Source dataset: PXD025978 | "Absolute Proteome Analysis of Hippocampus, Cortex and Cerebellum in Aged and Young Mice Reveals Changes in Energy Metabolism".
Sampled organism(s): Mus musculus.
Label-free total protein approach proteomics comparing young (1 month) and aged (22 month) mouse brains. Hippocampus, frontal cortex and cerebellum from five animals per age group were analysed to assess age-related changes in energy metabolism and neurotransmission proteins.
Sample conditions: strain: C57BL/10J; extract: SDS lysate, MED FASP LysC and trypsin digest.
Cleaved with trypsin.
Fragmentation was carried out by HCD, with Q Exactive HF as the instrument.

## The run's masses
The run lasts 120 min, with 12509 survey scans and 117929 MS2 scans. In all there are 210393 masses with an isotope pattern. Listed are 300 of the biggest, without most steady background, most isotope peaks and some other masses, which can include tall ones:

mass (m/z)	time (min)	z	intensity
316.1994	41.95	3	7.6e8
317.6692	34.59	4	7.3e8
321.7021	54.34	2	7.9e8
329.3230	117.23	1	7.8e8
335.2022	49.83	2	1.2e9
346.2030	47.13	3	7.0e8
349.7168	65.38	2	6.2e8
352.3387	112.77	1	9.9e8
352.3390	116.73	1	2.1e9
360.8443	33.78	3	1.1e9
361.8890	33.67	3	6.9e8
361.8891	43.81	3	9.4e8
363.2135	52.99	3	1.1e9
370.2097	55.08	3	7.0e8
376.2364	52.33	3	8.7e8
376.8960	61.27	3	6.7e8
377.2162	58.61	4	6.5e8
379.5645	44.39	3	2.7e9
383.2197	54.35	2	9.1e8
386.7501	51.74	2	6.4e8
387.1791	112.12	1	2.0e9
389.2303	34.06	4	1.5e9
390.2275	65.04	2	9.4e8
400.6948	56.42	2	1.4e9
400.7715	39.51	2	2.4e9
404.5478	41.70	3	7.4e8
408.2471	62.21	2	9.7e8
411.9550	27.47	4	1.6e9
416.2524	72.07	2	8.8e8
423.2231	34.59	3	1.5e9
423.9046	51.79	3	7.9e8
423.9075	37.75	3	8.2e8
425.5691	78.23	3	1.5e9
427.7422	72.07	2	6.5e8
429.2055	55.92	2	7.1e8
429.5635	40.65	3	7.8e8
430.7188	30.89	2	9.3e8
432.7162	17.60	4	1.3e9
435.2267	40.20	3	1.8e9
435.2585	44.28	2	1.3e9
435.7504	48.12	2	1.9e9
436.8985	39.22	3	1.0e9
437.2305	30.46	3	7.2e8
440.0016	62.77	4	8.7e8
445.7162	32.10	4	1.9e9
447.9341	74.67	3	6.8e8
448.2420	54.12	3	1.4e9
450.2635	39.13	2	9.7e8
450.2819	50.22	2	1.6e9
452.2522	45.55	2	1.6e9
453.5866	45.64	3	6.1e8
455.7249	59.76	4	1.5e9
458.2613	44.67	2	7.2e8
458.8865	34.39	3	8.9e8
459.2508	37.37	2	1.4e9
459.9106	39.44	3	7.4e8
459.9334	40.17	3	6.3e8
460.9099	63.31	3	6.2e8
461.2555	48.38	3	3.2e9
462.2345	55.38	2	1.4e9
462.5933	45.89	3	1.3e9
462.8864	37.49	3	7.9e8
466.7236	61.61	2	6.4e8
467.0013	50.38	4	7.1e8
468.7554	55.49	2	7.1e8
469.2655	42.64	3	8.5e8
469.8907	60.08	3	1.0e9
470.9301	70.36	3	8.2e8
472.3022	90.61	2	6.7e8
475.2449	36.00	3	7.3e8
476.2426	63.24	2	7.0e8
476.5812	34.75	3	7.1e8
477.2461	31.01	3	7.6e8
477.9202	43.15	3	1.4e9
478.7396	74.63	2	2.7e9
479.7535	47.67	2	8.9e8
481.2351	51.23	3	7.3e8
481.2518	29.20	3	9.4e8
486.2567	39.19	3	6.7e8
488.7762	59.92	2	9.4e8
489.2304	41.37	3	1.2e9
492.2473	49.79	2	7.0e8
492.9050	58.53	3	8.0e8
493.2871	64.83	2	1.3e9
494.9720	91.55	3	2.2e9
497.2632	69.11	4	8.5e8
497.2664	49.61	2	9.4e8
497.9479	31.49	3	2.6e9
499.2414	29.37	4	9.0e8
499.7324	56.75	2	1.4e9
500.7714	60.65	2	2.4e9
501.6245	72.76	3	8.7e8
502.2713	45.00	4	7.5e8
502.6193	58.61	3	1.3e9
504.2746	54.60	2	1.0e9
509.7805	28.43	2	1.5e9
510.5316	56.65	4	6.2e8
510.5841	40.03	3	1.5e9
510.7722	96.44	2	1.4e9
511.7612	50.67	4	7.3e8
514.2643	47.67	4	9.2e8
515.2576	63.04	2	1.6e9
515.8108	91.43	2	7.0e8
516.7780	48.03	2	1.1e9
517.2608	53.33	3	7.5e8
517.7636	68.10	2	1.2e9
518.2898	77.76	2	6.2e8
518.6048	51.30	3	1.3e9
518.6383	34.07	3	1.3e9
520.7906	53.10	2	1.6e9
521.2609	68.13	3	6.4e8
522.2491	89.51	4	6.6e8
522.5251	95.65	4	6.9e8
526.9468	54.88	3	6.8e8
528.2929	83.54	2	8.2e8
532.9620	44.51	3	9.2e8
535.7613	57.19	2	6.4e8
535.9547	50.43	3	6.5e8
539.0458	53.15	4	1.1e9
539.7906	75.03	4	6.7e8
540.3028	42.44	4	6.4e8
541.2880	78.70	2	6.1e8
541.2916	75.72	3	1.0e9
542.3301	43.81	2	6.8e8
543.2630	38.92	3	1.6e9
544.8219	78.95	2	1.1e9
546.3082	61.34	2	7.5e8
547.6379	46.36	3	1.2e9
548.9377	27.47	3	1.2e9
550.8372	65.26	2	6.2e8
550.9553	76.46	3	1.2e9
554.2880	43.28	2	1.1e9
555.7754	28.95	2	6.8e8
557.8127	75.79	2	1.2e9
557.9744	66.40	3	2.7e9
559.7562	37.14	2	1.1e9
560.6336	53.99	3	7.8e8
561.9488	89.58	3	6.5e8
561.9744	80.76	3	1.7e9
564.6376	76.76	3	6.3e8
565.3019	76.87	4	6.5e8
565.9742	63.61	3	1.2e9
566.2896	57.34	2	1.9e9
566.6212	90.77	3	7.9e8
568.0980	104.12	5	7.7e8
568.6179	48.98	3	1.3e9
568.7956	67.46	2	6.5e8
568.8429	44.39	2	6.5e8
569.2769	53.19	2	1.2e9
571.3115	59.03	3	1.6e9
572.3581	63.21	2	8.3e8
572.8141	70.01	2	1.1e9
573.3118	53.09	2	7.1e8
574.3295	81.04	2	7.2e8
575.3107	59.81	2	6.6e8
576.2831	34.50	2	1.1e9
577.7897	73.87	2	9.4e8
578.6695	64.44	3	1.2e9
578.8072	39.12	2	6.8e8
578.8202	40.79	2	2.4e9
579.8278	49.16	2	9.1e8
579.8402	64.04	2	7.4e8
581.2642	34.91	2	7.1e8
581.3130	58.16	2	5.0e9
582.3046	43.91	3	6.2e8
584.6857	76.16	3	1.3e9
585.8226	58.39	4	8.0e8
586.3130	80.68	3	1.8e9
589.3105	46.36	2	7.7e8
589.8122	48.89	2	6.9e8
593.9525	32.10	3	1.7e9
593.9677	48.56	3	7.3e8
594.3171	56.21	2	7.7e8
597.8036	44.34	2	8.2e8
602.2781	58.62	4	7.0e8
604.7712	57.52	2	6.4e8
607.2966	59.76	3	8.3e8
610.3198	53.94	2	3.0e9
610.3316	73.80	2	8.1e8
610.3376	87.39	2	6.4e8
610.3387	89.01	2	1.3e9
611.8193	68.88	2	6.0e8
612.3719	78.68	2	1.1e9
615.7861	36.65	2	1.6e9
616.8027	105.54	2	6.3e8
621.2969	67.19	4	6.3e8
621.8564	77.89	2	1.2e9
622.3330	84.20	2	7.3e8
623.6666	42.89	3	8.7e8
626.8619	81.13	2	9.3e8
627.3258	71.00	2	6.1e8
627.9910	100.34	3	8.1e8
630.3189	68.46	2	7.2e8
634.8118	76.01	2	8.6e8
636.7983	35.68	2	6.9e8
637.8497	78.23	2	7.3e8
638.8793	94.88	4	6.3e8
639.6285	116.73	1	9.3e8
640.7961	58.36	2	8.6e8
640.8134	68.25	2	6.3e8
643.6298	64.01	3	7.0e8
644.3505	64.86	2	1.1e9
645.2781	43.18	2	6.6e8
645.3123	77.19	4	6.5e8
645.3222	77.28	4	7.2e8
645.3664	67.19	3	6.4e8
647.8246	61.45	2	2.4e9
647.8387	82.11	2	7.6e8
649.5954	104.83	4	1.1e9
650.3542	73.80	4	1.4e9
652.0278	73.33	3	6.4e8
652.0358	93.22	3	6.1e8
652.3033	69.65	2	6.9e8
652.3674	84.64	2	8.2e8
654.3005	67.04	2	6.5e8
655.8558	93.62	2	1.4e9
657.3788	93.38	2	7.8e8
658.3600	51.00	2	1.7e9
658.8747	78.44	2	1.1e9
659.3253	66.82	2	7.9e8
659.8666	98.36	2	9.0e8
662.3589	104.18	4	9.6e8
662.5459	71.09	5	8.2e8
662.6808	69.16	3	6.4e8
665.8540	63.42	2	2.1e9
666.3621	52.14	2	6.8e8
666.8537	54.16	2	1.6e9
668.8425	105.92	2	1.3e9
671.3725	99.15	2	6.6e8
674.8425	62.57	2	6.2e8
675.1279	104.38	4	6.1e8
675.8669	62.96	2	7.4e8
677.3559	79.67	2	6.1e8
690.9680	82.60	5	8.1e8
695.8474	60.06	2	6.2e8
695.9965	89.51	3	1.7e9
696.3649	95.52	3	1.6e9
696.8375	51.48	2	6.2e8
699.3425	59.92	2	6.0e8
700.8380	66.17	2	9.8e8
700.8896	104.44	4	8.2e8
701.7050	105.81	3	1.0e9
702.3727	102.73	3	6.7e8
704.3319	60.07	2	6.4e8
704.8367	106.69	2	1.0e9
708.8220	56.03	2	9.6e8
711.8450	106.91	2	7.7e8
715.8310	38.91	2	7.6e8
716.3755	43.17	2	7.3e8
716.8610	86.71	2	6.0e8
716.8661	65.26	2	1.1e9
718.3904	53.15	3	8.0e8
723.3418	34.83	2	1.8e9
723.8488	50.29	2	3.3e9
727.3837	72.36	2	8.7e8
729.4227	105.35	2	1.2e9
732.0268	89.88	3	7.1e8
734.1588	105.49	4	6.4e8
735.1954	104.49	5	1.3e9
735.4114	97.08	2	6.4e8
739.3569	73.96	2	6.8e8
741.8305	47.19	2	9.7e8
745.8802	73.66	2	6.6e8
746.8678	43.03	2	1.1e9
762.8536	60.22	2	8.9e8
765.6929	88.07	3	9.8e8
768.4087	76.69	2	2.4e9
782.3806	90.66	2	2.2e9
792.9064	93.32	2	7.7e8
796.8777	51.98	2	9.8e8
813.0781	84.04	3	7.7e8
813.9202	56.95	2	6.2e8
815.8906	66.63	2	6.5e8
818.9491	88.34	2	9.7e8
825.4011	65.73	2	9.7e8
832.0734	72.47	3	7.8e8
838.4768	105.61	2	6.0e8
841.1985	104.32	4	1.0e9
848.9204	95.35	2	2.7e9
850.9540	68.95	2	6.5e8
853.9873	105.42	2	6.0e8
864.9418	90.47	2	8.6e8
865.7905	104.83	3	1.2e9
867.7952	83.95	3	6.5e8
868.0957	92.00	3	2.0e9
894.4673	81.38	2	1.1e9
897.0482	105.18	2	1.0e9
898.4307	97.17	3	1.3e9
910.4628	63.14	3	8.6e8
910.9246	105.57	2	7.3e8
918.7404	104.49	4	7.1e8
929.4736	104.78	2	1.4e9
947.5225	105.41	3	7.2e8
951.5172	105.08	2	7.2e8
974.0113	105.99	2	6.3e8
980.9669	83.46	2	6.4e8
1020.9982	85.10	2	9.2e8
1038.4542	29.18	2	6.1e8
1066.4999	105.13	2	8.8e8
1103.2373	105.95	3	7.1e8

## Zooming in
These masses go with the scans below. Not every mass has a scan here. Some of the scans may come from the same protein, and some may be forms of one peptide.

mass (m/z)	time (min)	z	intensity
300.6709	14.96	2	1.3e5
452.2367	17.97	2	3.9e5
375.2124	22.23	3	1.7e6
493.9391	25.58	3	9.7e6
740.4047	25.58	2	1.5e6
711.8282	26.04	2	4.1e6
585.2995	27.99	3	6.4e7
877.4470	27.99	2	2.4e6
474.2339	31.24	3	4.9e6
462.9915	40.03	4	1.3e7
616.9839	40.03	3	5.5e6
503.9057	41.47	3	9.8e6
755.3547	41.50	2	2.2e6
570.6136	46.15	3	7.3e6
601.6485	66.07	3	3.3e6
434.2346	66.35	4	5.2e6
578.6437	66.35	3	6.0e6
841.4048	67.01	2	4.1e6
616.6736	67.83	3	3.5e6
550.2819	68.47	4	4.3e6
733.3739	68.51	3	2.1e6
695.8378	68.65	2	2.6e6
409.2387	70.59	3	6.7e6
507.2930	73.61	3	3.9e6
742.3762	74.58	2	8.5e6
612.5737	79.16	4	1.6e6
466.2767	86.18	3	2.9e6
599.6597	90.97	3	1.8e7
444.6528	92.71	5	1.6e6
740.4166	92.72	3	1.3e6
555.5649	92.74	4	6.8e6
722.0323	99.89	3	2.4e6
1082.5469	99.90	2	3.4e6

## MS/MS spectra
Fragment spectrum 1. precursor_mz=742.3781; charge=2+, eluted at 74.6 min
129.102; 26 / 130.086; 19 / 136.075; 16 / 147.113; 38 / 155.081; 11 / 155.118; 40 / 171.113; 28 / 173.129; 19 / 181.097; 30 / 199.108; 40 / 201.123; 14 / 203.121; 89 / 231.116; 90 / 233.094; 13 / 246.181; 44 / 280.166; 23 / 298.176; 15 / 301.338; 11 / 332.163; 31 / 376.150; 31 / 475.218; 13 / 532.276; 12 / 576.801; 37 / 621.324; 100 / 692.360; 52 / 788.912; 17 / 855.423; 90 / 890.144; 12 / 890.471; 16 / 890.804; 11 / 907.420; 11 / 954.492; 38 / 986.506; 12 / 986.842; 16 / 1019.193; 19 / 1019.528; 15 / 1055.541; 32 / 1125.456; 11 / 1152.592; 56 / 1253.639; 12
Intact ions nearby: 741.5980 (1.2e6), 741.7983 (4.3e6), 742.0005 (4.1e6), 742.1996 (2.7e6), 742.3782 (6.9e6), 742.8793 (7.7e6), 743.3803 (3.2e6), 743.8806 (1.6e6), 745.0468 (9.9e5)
Potential peptides: {"VMTPTVYAPYDVK": 0.99}
Fragment annotation: 129.10 y1-H2O, 130.09 y1-NH3, 136.08 imm(Y), 147.11 y1, 171.11 internal TP-CO, 173.13 internal TV-CO, 181.10 internal TP-H2O, 199.11 internal TP, 201.12 internal TV, 203.12 a2, 231.12 b2, 233.09 internal MT, 246.18 y2, 280.17 internal PTV-H2O, 298.18 internal PTV, 332.16 b3, 376.15 internal PYD, 475.22 internal PYDV, 532.28 internal PTVYA, 576.80 y10++, 621.32 y5, 692.36 y6, 855.42 y7, 954.49 y8, 1055.54 y9, 1152.59 y10, 1253.64 y11

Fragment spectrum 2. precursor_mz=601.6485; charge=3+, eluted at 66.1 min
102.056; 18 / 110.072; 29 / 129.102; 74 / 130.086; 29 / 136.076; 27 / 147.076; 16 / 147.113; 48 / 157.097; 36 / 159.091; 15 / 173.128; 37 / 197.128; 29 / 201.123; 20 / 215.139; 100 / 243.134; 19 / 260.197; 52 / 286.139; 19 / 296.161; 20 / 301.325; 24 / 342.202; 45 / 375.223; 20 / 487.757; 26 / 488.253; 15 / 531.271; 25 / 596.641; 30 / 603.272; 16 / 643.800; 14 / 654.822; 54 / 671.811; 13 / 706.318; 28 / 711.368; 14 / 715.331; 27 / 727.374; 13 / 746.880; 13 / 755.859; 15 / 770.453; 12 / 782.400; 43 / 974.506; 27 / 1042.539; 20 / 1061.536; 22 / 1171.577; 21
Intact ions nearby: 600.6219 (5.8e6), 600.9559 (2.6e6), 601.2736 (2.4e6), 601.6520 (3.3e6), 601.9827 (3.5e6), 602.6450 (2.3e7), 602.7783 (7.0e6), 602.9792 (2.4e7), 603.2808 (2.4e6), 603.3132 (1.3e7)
Potential peptides: {"GVEIETISPGDGRTFPK": 0.90}
Fragment annotation: 102.06 imm(E), 129.10 a2, 130.09 y1-NH3, 147.11 y1, 157.10 b2, 286.14 b3, 342.20 internal VEI, 487.76 y9++, 531.27 y10++, 974.51 y9, 1061.54 y10

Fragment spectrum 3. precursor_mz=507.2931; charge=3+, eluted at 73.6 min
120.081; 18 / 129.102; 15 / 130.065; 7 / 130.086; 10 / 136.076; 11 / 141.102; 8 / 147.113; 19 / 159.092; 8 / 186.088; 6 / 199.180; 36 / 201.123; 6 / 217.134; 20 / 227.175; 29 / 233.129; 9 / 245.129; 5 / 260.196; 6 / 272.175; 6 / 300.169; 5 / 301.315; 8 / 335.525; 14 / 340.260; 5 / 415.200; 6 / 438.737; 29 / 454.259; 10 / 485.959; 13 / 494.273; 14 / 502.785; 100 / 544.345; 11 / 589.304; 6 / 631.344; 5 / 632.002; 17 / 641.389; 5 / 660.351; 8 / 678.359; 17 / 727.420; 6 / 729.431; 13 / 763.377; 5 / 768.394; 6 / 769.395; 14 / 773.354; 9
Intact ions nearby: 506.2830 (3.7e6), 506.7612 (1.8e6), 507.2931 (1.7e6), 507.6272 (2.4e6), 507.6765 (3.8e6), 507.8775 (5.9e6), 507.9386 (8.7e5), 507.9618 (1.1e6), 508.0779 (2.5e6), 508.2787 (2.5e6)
Potential peptides: {"KPFAFSLGQGQVIK": 0.90}
Fragment annotation: 120.08 imm(F), 129.10 y1-H2O, 130.09 y1-NH3, 147.11 y1, 260.20 y2, 544.35 y5, 660.35 b6-H2O, 678.36 b6, 729.43 y7

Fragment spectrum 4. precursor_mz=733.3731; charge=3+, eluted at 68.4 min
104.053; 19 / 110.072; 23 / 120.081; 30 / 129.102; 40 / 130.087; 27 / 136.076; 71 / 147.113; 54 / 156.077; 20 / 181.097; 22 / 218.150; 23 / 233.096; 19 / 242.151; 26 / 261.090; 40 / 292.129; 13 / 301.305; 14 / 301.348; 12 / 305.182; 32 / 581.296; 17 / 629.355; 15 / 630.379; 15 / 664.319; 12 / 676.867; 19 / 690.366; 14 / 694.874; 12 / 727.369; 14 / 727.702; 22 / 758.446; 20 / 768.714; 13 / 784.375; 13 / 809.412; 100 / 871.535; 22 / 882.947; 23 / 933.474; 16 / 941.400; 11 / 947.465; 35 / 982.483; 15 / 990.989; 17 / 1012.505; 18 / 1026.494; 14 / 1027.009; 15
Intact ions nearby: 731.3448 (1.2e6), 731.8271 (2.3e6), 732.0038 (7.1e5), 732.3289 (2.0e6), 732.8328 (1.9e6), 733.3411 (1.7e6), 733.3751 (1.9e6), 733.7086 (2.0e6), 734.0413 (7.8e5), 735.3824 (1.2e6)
Potential peptides: {"GLYRRGEAQLLMNDFESAK": 0.90}
Fragment annotation: 104.05 imm(M), 120.08 imm(F), 129.10 y1-H2O, 130.09 y1-NH3, 136.08 imm(Y), 147.11 y1, 218.15 y2, 242.15 internal QL, 305.18 y3, 581.30 y5, 629.36 b11++, 694.87 b12++, 727.37 p-H2O+++, 727.70 p-NH3+++, 809.41 b14++, 882.95 b15++, 941.40 y8, 947.47 b16++, 990.99 b17++, 1026.49 b18++

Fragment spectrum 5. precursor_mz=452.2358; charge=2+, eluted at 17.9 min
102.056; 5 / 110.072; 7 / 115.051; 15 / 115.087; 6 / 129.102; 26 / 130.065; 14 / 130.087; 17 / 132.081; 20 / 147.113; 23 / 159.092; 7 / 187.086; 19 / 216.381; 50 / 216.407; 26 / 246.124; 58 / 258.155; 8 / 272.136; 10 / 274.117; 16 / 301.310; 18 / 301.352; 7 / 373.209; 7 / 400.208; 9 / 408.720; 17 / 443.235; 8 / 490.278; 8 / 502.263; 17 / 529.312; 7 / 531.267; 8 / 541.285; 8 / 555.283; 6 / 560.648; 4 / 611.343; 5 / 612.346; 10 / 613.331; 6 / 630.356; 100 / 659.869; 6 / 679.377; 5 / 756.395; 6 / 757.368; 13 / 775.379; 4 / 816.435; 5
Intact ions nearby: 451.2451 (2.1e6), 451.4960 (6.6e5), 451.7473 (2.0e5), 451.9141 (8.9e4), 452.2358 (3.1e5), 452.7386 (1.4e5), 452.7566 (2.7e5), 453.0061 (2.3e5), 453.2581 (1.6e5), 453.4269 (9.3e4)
Potential peptides: {"SWTRPEK": 0.99}
Fragment annotation: 102.06 imm(E), 129.10 y1-H2O, 130.09 y1-NH3, 147.11 y1, 159.09 imm(W), 246.12 a2, 258.16 internal TR, 274.12 b2, 373.21 y3, 400.21 y6-NH3++, 408.72 y6++, 443.24 p-H2O++, 529.31 y4, 531.27 b4, 541.29 internal WTRP, 612.35 y5-H2O, 613.33 y5-NH3, 630.36 y5, 757.37 b6, 816.44 y6

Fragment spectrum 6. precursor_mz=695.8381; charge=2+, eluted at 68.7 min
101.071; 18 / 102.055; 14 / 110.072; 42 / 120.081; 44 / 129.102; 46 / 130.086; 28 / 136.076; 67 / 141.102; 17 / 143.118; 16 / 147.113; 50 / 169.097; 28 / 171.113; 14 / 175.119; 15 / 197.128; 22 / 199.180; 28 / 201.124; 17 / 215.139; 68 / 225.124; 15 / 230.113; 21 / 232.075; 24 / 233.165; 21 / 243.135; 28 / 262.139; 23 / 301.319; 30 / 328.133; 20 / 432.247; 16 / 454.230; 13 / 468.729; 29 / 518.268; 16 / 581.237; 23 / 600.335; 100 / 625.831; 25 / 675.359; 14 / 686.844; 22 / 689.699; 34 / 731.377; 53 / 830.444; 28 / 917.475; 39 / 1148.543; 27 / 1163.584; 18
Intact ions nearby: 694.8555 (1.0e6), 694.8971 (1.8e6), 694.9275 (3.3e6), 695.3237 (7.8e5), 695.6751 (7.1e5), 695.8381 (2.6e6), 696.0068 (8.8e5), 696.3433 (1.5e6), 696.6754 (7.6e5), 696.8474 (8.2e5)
Potential peptides: {"ELCQSVMPAGIDK": 0.99}
Fragment annotation: 101.07 imm(Q), 102.06 a1, 129.10 y1-H2O, 130.09 y1-NH3, 141.10 internal PA-CO, 143.12 internal GI-CO, 147.11 y1, 169.10 internal PA, 171.11 internal GI, 215.14 a2, 225.12 b2-H2O, 232.08 internal CQ, 243.14 b2, 262.14 y2, 328.13 b3-H2O, 432.25 y4, 454.23 internal PAGID, 600.34 y6, 731.38 y7, 830.44 y8, 917.48 y9, 1148.54 y11

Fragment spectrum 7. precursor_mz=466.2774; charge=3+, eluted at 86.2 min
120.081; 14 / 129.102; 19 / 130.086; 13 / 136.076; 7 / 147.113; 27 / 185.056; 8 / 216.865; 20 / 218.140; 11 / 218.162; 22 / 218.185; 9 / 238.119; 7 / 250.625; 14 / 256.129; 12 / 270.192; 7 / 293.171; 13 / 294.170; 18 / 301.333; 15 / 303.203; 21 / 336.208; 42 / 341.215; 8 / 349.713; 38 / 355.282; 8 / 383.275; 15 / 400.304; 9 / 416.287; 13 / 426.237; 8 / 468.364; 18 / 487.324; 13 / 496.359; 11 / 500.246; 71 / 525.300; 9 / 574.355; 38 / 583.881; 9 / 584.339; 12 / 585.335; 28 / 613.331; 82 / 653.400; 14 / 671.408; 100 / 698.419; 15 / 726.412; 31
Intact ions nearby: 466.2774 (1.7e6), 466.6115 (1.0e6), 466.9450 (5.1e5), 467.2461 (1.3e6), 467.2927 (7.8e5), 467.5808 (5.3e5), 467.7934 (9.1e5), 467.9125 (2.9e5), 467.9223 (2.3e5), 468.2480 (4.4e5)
Potential peptides: {"DDIRLLPSALGVK": 0.99}
Fragment annotation: 129.10 y1-H2O, 130.09 y1-NH3, 147.11 y1, 238.12 internal PSA-H2O, 250.63 b4++, 256.13 internal PSA, 270.19 internal IR, 303.20 y3, 336.21 y7++, 383.28 internal IRL, 416.29 y4, 426.24 internal PSALG, 487.32 y5, 496.36 internal IRLL, 500.25 b4, 525.30 internal PSALGV, 574.36 y6, 583.88 y11++, 585.34 a5, 613.33 b5, 653.40 y7-H2O, 671.41 y7, 698.42 a6, 726.41 b6

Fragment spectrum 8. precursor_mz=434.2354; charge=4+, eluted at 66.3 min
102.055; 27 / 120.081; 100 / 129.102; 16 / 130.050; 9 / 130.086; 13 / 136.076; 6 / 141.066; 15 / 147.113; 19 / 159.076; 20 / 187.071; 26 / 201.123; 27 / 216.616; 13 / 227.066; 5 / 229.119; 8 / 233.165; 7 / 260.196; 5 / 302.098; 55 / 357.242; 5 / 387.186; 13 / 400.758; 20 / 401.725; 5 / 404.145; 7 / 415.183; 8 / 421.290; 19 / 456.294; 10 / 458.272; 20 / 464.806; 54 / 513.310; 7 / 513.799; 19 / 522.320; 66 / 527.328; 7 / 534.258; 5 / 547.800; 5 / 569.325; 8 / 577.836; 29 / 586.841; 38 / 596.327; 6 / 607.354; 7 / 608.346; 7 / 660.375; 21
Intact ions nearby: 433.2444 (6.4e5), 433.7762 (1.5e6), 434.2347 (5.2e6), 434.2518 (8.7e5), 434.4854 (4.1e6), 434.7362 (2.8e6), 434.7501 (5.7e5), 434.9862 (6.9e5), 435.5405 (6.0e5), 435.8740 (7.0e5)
Potential peptides: {"GEDLFEDSGVIRRIK": 0.99}
Fragment annotation: 102.06 imm(E), 120.08 imm(F), 129.10 y1-H2O, 130.09 y1-NH3, 147.11 y1, 159.08 a2, 187.07 b2, 201.12 internal DL-CO, 229.12 internal DL, 260.20 y2, 302.10 b3, 387.19 a4, 415.18 b4, 421.29 y7++, 456.29 y8-NH3++, 464.81 y8++, 513.31 y9-H2O++, 522.32 y9++, 577.84 y10-H2O++, 586.84 y10++, 660.38 y11++

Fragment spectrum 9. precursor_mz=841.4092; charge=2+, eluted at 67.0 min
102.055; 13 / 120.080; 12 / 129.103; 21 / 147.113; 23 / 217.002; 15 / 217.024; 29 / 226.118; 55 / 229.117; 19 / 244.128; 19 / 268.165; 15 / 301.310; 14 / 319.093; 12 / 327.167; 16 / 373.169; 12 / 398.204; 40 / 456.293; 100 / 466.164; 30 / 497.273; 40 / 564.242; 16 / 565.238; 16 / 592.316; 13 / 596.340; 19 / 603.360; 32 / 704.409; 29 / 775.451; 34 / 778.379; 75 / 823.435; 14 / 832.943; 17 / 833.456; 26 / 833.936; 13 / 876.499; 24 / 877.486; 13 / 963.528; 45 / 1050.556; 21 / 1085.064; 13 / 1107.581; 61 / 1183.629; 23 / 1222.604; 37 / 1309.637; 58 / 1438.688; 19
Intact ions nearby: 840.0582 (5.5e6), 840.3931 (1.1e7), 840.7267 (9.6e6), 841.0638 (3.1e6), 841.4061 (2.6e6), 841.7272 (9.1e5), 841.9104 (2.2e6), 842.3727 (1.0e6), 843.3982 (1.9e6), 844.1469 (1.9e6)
Potential peptides: {"GSVESN[Deamidated]GSSTATFPLRA": 0.99}
Fragment annotation: 102.06 imm(E), 120.08 imm(F), 226.12 b3-H2O, 229.12 internal VE, 244.13 b3, 373.17 b4, 456.29 y4, 603.36 y5, 704.41 y6, 775.45 y7, 876.50 y8, 963.53 y9, 1050.56 y10, 1107.58 y11, 1222.60 y12, 1309.64 y13, 1438.69 y14

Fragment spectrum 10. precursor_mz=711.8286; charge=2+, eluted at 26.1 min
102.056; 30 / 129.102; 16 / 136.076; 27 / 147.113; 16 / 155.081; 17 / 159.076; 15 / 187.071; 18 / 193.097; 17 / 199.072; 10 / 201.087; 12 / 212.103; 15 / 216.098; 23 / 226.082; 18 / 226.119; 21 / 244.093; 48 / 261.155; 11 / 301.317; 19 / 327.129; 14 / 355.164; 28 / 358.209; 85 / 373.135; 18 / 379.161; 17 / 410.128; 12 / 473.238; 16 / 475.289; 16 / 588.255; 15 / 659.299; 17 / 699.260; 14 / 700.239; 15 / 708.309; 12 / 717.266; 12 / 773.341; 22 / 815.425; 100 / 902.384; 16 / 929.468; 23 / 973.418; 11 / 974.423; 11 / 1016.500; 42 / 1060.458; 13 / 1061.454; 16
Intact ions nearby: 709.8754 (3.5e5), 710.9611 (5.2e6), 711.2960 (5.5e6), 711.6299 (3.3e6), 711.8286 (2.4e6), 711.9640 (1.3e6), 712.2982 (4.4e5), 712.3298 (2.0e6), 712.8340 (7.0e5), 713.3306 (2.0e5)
Potential peptides: {"GEGYSNPNEGATVK": 0.99}
Fragment annotation: 102.06 imm(E), 129.10 y1-H2O, 136.08 imm(Y), 147.11 y1, 159.08 a2, 187.07 b2, 216.10 a3, 226.08 b3-H2O, 244.09 b3, 475.29 y5, 815.43 y8, 929.47 y9, 1016.50 y10

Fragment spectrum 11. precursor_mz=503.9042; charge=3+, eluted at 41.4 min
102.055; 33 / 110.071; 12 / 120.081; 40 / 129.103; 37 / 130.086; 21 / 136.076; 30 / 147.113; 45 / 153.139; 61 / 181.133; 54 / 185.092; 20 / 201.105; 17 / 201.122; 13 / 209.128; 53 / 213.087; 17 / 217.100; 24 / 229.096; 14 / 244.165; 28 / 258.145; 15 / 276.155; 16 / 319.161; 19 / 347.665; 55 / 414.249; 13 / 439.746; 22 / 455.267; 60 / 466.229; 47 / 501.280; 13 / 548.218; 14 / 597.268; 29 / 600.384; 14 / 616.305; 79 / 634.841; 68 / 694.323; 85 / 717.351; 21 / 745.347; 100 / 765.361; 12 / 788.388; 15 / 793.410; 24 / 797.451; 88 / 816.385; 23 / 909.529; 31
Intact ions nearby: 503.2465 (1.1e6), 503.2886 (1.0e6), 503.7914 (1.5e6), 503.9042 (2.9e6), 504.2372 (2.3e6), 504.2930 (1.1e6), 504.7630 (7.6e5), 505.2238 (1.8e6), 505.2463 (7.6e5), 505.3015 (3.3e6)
Potential peptides: {"RVGTSDEAPMFGDK": 0.99}
Fragment annotation: 102.06 imm(E), 120.08 b2-NH3++, 129.10 y1-H2O, 130.09 y1-NH3, 147.11 y1, 258.15 internal VGT, 319.16 y3, 347.67 y6++, 414.25 b4, 466.23 y4, 501.28 b5, 548.22 internal PMFGD, 597.27 y5, 616.31 b6, 694.32 y6, 717.35 a7, 745.35 b7, 765.36 y7, 788.39 a8, 816.39 b8

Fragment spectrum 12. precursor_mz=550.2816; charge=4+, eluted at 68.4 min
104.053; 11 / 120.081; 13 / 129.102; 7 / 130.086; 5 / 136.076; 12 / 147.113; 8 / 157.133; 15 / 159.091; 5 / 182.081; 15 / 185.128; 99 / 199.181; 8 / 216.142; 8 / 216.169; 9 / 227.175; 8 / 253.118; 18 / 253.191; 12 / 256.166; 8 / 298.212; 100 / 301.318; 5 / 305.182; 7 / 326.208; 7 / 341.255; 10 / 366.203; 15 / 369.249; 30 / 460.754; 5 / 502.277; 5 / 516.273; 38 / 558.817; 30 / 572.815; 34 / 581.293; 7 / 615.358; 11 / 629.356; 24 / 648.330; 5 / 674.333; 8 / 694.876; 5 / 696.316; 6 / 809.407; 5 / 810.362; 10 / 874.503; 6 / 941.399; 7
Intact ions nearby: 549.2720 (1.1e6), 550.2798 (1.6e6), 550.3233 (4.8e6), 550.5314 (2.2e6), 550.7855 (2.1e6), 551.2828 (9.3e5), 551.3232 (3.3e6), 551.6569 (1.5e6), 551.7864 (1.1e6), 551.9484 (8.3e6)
Same neutral mass as scan 4, at another charge and at about the same time. Recurring here: scan 4's b11++, b12++, b14++, y1, y3, y5 and y8.
Potential peptides: {"GLYRRGEAQLLMNDFESAK": 0.99}
Fragment annotation: 104.05 imm(M), 120.08 imm(F), 129.10 y1-H2O, 130.09 y1-NH3, 136.08 imm(Y), 147.11 y1, 305.18 y3, 516.27 b9++, 572.82 b10++, 581.29 y5, 629.36 b11++, 694.88 b12++, 696.32 y6, 809.41 b14++, 810.36 y7, 941.40 y8

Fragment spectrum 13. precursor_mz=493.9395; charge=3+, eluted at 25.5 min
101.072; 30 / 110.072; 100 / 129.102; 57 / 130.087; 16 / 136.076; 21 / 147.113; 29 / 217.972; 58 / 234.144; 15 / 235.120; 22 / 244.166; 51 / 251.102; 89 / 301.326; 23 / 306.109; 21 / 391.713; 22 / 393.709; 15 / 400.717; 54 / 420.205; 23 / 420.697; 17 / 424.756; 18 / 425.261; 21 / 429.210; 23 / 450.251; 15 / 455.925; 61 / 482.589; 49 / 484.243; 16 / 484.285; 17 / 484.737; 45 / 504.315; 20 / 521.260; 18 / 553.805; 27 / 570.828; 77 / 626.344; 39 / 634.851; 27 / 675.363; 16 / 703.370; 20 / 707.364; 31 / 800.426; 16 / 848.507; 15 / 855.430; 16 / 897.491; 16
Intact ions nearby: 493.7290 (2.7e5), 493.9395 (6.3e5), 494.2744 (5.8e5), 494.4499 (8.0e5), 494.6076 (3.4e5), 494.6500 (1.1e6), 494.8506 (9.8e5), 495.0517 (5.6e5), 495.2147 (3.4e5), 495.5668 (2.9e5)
Potential peptides: {"NPQNIRVQASQPK": 0.90}
Fragment annotation: 101.07 imm(Q), 129.10 y1-H2O, 130.09 y1-NH3, 147.11 y1, 244.17 y2, 455.93 y12+++, 570.83 y10++, 626.34 y11-NH3++, 634.85 y11++

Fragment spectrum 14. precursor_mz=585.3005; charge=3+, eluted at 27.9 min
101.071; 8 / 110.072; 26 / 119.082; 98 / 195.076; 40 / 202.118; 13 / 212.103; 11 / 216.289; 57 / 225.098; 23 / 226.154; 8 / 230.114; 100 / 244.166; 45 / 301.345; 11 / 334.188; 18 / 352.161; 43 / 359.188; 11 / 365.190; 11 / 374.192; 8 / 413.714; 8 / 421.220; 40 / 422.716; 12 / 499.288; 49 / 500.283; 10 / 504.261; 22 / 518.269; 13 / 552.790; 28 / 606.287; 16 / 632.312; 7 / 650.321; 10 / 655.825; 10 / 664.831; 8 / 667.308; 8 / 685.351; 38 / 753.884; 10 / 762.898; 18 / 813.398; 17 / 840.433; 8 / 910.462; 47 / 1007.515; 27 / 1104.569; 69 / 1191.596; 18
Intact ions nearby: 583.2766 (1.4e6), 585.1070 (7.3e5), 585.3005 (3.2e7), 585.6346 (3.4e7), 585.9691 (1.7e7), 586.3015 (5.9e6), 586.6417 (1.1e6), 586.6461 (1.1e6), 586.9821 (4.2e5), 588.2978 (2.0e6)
Potential peptides: {"TQPVHSPPPQGEPSAPK": 0.99}
Fragment annotation: 101.07 imm(Q), 110.07 imm(H), 202.12 a2, 212.10 b2-H2O, 225.10 internal HS, 226.15 y2-H2O, 230.11 b2, 244.17 y2, 334.19 internal PVH, 365.19 b7-H2O++, 374.19 b7++, 413.71 b8-H2O++, 421.22 internal PVHS, 422.72 b8++, 499.29 y5, 504.26 y10++, 518.27 internal PVHSP, 552.79 y11++, 606.29 internal PPPQGE, 632.31 b6-H2O, 650.32 b6, 655.83 y13-H2O++, 664.83 y13++, 685.35 y7, 753.88 y15-H2O++, 762.90 y15++, 910.46 y9, 1007.52 y10, 1104.57 y11, 1191.60 y12

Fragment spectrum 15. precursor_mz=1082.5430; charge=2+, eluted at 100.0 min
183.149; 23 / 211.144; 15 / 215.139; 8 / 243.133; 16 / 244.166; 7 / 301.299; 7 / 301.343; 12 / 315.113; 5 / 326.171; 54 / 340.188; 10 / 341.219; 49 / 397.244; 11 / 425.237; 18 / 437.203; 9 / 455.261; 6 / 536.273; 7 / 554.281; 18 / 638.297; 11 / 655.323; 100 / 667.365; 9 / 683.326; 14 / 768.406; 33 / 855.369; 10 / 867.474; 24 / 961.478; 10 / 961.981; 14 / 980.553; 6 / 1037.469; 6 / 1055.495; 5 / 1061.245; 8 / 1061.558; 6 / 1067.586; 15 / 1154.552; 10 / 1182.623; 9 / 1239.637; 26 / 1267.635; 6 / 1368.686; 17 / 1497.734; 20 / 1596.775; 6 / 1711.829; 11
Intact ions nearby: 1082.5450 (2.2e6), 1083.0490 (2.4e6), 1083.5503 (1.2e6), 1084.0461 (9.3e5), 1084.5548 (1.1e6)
Potential peptides: {"IEPIDVEEGDSIVLPCNPPK": 0.99}
Fragment annotation: 183.15 internal PI-CO, 211.14 internal PI, 215.14 a2, 243.13 b2, 244.17 y2, 315.11 internal PCN, 326.17 internal PID, 340.19 b3, 341.22 y3, 425.24 internal PIDV, 455.26 y4, 554.28 internal PIDVE, 638.30 y6-NH3, 655.32 y6, 667.37 b6, 683.33 internal PIDVEE, 768.41 y7, 867.47 y8, 961.48 y18++, 961.98 y18++ M+1, 980.55 y9, 1067.59 y10, 1182.62 y11, 1239.64 y12, 1368.69 y13, 1497.73 y14, 1596.78 y15, 1711.83 y16

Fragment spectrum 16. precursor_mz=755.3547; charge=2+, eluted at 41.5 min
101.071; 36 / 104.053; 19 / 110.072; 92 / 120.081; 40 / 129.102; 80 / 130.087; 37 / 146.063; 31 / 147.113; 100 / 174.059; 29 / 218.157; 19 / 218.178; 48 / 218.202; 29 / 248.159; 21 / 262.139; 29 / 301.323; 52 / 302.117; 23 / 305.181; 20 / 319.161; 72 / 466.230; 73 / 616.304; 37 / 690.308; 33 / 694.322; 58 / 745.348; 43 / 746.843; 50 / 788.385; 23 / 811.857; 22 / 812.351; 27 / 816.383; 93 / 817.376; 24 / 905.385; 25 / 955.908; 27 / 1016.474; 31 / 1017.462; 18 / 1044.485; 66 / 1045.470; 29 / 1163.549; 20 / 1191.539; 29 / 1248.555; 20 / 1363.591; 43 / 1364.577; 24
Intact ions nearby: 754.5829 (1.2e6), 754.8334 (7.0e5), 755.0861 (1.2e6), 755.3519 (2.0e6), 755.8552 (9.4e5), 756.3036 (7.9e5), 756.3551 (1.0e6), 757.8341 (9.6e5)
The same neutral mass as scan 11, in a different charge state and at about the same time. Shared peaks include that scan's b6, b7, b8, y1, y3, y4 and y6.
Potential peptides: {"RVGTSDEAPMFGDK": 0.99}
Fragment annotation: 104.05 imm(M), 120.08 imm(F), 129.10 y1-H2O, 130.09 y1-NH3, 147.11 y1, 262.14 y2, 319.16 y3, 466.23 y4, 616.30 b6, 694.32 y6, 745.35 b7, 746.84 p-NH3++, 788.39 a8, 816.38 b8, 1044.49 b10, 1163.55 a11, 1191.54 b11, 1248.56 b12, 1363.59 b13

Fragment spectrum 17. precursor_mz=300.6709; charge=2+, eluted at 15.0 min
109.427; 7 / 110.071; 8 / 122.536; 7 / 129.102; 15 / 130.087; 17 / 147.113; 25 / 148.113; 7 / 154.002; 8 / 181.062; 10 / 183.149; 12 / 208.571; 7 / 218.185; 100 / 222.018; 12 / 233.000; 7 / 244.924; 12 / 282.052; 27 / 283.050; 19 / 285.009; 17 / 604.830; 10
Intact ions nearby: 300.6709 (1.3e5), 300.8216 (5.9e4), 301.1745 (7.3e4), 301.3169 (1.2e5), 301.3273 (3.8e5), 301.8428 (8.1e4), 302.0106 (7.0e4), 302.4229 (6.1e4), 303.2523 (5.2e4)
Potential peptides: no peptide assigned

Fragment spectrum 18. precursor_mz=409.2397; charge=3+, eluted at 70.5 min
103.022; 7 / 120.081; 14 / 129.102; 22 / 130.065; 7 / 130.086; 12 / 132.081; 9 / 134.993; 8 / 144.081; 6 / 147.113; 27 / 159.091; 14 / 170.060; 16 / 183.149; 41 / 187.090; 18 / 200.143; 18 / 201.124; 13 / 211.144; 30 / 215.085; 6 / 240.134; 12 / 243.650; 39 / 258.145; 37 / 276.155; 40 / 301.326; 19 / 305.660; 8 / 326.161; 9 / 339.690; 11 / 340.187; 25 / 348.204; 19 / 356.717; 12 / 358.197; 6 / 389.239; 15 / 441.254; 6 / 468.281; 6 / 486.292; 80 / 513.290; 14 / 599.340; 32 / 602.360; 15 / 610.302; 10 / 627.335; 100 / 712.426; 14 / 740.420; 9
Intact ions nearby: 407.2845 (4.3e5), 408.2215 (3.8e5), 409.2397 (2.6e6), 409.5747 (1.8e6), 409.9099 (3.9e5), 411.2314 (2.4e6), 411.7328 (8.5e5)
Potential peptides: {"WRLNGLPIEK": 0.99}
Fragment annotation: 129.10 y1-H2O, 130.09 y1-NH3, 147.11 y1, 159.09 imm(W), 183.15 internal LP-CO, 211.14 internal LP, 243.65 y4++, 258.15 y2-H2O, 276.16 y2, 305.66 b5-NH3++, 326.16 b2-NH3, 340.19 internal PIE, 389.24 y3, 441.25 internal RLNG, 468.28 y4-H2O, 486.29 y4, 599.34 a5, 627.34 b5, 712.43 a6, 740.42 b6

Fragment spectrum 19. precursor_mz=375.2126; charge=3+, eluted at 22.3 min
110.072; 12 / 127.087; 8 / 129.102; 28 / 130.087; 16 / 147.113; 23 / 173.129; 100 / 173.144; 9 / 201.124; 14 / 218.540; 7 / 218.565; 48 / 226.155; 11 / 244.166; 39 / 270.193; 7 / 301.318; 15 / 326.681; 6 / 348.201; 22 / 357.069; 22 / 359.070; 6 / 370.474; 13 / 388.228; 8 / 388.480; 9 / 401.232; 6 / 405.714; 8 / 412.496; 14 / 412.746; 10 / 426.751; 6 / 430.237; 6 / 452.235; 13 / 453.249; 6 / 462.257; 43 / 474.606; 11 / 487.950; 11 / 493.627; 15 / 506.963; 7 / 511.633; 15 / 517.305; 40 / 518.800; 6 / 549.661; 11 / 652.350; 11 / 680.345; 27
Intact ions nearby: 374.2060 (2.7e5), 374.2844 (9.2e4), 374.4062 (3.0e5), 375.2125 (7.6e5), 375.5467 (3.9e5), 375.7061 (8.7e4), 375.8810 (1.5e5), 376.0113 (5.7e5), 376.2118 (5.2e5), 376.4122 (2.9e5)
Potential peptides: {"SLLDGRTHPK": 0.99}
Fragment annotation: 110.07 imm(H), 129.10 y1-H2O, 130.09 y1-NH3, 147.11 y1, 173.13 a2, 201.12 b2, 226.16 y2-H2O, 244.17 y2, 348.20 y6++, 405.71 y7++, 452.24 internal GRTH, 453.25 y8-H2O++, 462.26 y8++, 518.80 y9++

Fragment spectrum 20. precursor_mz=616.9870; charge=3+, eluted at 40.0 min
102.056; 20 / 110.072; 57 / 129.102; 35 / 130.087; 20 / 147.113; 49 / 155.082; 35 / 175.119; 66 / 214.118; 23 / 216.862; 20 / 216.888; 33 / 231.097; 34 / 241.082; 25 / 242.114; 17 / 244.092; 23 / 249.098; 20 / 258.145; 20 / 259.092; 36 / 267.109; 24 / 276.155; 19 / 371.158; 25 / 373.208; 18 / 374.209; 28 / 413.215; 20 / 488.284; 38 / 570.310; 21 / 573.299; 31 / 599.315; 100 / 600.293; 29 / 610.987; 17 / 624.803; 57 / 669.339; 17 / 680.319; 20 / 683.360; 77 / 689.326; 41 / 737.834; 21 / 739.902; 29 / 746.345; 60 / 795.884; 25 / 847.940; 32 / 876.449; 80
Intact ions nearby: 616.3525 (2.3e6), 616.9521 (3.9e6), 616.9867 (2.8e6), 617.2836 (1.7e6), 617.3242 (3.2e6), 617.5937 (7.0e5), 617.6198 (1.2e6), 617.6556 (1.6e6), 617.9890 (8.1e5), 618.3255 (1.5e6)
Potential peptides: {"PGSELPEGRATIEVHEK": 0.99}
Fragment annotation: 102.06 imm(E), 110.07 imm(H), 129.10 y1-H2O, 130.09 y1-NH3, 147.11 y1, 155.08 b2, 214.12 a3, 242.11 b3, 249.10 internal HE-H2O, 258.15 y2-H2O, 267.11 internal HE, 276.16 y2, 371.16 b4, 413.22 y3, 570.31 y10++, 610.99 p-H2O+++, 669.34 b13++, 683.36 y12++, 739.90 y13++, 847.94 y15++, 876.45 y16++

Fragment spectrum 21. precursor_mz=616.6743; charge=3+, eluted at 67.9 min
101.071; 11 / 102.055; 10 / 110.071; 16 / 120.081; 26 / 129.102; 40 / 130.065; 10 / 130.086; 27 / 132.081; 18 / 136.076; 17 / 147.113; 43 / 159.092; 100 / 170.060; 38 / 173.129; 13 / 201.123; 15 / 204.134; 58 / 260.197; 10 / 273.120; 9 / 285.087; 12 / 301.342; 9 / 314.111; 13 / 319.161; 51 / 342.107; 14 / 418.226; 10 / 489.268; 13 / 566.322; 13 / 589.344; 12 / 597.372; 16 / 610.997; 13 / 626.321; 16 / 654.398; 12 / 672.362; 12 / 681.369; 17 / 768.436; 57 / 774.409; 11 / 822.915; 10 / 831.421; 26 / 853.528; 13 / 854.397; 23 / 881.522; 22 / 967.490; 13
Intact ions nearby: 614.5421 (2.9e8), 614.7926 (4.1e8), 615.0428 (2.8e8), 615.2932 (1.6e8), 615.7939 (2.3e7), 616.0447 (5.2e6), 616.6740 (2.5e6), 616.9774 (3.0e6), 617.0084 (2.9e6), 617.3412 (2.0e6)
Potential peptides: {"RLVLDGNLLNNHGLGDK": 0.99}
Fragment annotation: 110.07 imm(H), 129.10 y1-H2O, 130.09 y1-NH3, 147.11 y1, 319.16 y3, 489.27 y5, 597.37 b5, 611.00 p-NH3+++, 626.32 y6, 654.40 b6, 768.44 b7, 853.53 a8, 881.52 b8, 967.49 y9

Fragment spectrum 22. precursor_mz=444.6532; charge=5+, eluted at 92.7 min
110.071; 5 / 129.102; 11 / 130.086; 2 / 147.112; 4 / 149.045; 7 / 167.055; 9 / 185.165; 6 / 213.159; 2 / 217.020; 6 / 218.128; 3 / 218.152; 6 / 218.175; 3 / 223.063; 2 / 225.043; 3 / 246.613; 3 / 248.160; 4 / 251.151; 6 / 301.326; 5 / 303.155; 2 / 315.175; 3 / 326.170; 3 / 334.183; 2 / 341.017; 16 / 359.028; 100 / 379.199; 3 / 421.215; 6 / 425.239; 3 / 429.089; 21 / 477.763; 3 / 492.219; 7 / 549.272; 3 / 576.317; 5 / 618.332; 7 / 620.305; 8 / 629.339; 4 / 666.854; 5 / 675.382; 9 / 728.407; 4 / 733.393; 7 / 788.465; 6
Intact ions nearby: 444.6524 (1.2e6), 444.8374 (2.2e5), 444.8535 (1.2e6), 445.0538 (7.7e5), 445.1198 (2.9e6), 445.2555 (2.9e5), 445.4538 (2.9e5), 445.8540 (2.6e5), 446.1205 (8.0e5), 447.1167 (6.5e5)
Potential peptides: {"IHPVEVLVPGAEHIVHLMTK": 0.99}
Fragment annotation: 110.07 imm(H), 129.10 y1-H2O, 130.09 y1-NH3, 147.11 y1, 248.16 y2, 251.15 b2, 315.18 y5++, 326.17 internal PVE, 379.20 y3, 425.24 internal PVEV, 492.22 internal PGAEH, 576.32 b5, 618.33 y11++, 629.34 y5, 666.85 y12++, 675.38 b6, 728.41 y6, 788.47 b7

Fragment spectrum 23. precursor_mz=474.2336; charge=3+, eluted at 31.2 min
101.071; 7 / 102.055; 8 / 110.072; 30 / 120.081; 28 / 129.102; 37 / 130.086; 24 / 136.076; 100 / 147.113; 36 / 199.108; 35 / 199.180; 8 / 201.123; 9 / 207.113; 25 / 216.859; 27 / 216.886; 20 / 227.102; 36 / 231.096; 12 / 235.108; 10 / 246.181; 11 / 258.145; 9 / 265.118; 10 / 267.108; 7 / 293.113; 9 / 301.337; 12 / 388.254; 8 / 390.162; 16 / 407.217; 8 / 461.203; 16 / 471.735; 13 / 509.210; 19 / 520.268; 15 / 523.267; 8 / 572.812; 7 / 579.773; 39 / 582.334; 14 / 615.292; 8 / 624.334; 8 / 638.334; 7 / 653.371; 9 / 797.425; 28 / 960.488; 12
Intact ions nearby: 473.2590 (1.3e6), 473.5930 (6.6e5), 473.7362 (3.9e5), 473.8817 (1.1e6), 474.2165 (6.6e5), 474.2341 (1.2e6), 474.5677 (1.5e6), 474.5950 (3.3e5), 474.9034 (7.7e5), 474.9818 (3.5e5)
Potential peptides: {"PEYAYGSAGHLQK": 0.99}
Fragment annotation: 101.07 imm(Q), 102.06 imm(E), 110.07 imm(H), 129.10 y1-H2O, 130.09 y1-NH3, 136.08 imm(Y), 147.11 y1, 199.11 a2, 207.11 internal YA-CO, 227.10 b2, 235.11 internal YA, 258.15 y2-NH3, 265.12 internal EY-CO, 293.11 internal EY, 388.25 y3, 390.16 b3, 461.20 b4, 582.33 y5, 653.37 y6, 797.43 y8, 960.49 y9

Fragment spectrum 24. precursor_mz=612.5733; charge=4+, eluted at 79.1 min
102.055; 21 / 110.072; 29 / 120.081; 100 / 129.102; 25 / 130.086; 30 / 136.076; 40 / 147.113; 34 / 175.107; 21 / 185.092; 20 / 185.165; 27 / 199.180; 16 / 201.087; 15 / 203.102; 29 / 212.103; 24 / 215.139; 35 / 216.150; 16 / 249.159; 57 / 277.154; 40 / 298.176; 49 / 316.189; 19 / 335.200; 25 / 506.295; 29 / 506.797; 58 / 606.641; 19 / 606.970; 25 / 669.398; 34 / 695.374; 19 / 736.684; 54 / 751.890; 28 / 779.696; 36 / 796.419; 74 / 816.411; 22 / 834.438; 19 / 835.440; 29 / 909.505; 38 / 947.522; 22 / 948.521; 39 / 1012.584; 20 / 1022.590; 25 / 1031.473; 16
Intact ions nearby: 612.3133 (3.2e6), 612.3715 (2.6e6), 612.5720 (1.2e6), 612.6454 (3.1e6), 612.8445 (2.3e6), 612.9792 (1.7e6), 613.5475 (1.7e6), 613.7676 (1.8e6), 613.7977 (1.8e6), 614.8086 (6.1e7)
Potential peptides: {"VQRIYLYHNSLDEFPTNLPK": 0.90}
Fragment annotation: 102.06 imm(E), 110.07 imm(H), 120.08 imm(F), 129.10 y1-H2O, 130.09 y1-NH3, 136.08 imm(Y), 147.11 y1, 335.20 y6++, 669.40 y6, 751.89 b12++, 816.41 b13++

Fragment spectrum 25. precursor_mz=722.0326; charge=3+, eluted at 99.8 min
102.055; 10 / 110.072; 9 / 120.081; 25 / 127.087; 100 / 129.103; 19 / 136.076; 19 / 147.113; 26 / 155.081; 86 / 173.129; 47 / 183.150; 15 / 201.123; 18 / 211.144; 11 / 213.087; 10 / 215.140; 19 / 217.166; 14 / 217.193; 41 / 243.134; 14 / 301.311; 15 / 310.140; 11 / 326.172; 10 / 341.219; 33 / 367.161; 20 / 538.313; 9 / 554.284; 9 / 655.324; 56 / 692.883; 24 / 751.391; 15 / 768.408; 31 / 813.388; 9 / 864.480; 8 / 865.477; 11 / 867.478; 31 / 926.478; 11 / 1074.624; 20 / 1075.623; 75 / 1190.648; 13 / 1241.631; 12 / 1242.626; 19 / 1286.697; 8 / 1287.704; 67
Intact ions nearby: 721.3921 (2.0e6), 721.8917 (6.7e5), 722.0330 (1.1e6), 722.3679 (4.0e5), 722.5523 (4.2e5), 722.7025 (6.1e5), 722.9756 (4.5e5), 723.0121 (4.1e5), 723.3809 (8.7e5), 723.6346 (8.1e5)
Same neutral mass as scan 15, in a different charge state and at about the same time. Recurring here: that scan's b2, y3, y6, y7 and y8.
Potential peptides: {"IEPIDVEEGDSIVLPCNPPK": 0.90}
Fragment annotation: 102.06 imm(E), 129.10 y1-H2O, 147.11 y1, 215.14 a2, 243.13 b2, 326.17 internal PID, 341.22 y3, 554.28 internal PIDVE, 655.32 y6, 768.41 y7, 867.48 y8

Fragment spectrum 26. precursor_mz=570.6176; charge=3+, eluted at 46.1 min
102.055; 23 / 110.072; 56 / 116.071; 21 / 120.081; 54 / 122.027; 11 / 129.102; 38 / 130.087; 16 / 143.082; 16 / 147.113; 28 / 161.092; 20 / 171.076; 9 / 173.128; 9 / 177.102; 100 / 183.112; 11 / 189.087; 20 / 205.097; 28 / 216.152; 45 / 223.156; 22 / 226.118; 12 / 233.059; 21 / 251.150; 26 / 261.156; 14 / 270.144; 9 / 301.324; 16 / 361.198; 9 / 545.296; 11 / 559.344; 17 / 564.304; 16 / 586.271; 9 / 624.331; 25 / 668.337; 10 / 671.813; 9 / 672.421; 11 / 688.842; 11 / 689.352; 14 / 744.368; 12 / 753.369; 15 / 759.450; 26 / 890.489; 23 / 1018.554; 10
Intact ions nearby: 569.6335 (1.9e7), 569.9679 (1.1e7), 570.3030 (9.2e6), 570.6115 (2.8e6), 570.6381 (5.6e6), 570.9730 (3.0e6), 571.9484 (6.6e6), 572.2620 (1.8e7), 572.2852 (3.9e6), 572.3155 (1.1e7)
Potential peptides: {"GFEEGTAQMSLGQRAK": 0.90}
Fragment annotation: 102.06 imm(E), 120.08 imm(F), 129.10 y1-H2O, 130.09 y1-NH3, 147.11 y1, 177.10 a2, 205.10 b2, 545.30 y10++, 624.33 y12++, 672.42 y6, 744.37 y14-H2O++, 753.37 y14++, 759.45 y7, 890.49 y8, 1018.55 y9

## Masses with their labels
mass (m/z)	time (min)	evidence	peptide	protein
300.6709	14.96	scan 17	unknown	-
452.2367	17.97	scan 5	SWTRPEK	Ncam1
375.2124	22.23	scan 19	SLLDGRTHPK	Chl1
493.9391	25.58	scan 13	NPQNIRVQASQPK	Chl1
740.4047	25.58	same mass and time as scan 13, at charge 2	NPQNIRVQASQPK	Chl1
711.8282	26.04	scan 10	GEGYSNPNEGATVK	Fkbp5
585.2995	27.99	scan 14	TQPVHSPPPQGEPSAPK	Ncam1
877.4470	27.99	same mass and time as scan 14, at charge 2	TQPVHSPPPQGEPSAPK	Ncam1
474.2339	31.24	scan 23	PEYAYGSAGHLQK	Fkbp5
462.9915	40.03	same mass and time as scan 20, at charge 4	PGSELPEGRATIEVHEK	Chl1
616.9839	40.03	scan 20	PGSELPEGRATIEVHEK	Chl1
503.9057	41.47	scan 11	RVGTSDEAPMFGDK	Fkbp5
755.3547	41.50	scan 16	RVGTSDEAPMFGDK	Fkbp5
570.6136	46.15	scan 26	GFEEGTAQMSLGQRAK	Fkbp1b
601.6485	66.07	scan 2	GVEIETISPGDGRTFPK	Fkbp1b
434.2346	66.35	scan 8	GEDLFEDSGVIRRIK	Fkbp5
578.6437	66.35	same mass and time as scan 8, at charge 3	GEDLFEDSGVIRRIK	Fkbp5
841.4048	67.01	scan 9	GSVESN[Deamidated]GSSTATFPLRA	Chl1
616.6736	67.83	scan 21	RLVLDGNLLNNHGLGDK	Flrt3
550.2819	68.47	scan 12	GLYRRGEAQLLMNDFESAK	Fkbp5
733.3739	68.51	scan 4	GLYRRGEAQLLMNDFESAK	Fkbp5
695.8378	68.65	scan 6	ELCQSVMPAGIDK	Nup205
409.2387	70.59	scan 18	WRLNGLPIEK	Chl1
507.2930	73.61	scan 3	KPFAFSLGQGQVIK	Fkbp5
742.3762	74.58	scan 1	VMTPTVYAPYDVK	Chl1
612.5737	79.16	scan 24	VQRIYLYHNSLDEFPTNLPK	Flrt3
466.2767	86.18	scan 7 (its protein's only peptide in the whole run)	DDIRLLPSALGVK	Chd3 (rests on one peptide)
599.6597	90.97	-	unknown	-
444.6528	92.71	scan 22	IHPVEVLVPGAEHIVHLMTK	Chl1
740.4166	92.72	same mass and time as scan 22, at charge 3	IHPVEVLVPGAEHIVHLMTK	Chl1
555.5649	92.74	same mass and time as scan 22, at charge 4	IHPVEVLVPGAEHIVHLMTK	Chl1
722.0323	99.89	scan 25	IEPIDVEEGDSIVLPCNPPK	Chl1
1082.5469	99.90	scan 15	IEPIDVEEGDSIVLPCNPPK	Chl1

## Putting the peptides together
- Scans 1, 9, 13, 15, 18, 19, 20, 22 and 25: 8 peptides of Neural cell adhesion molecule L1-like protein (Chl1, P70232). These scans cover residues 138-157, 277-293, 364-373, 714-726, 772-784, 854-863, 1032-1051 and 1193-1209 of its 1209 residues.
- Scans 2 and 26: 2 peptides of Peptidyl-prolyl cis-trans isomerase FKBP1B (Fkbp1b, Q9Z2I2). These scans cover residues 2-18 and 59-74 of its 108 residues.
- Scans 3, 4, 8, 10, 11, 12, 16 and 23: 6 peptides of Peptidyl-prolyl cis-trans isomerase FKBP5 (Fkbp5, Q64378). These scans cover residues 39-52, 75-88, 109-121, 139-153, 156-169 and 353-371 of its 456 residues.
- Scans 5 and 14: 2 peptides of Neural cell adhesion molecule 1 (Ncam1, A0A0A6YY91). These scans cover residues 314-320 and 564-580 of its 1089 residues.
- Scans 21 and 24: 2 peptides of Leucine-rich repeat transmembrane protein FLRT3 (Flrt3, Q8BGT1). These scans cover residues 85-104 and 203-219 of its 649 residues.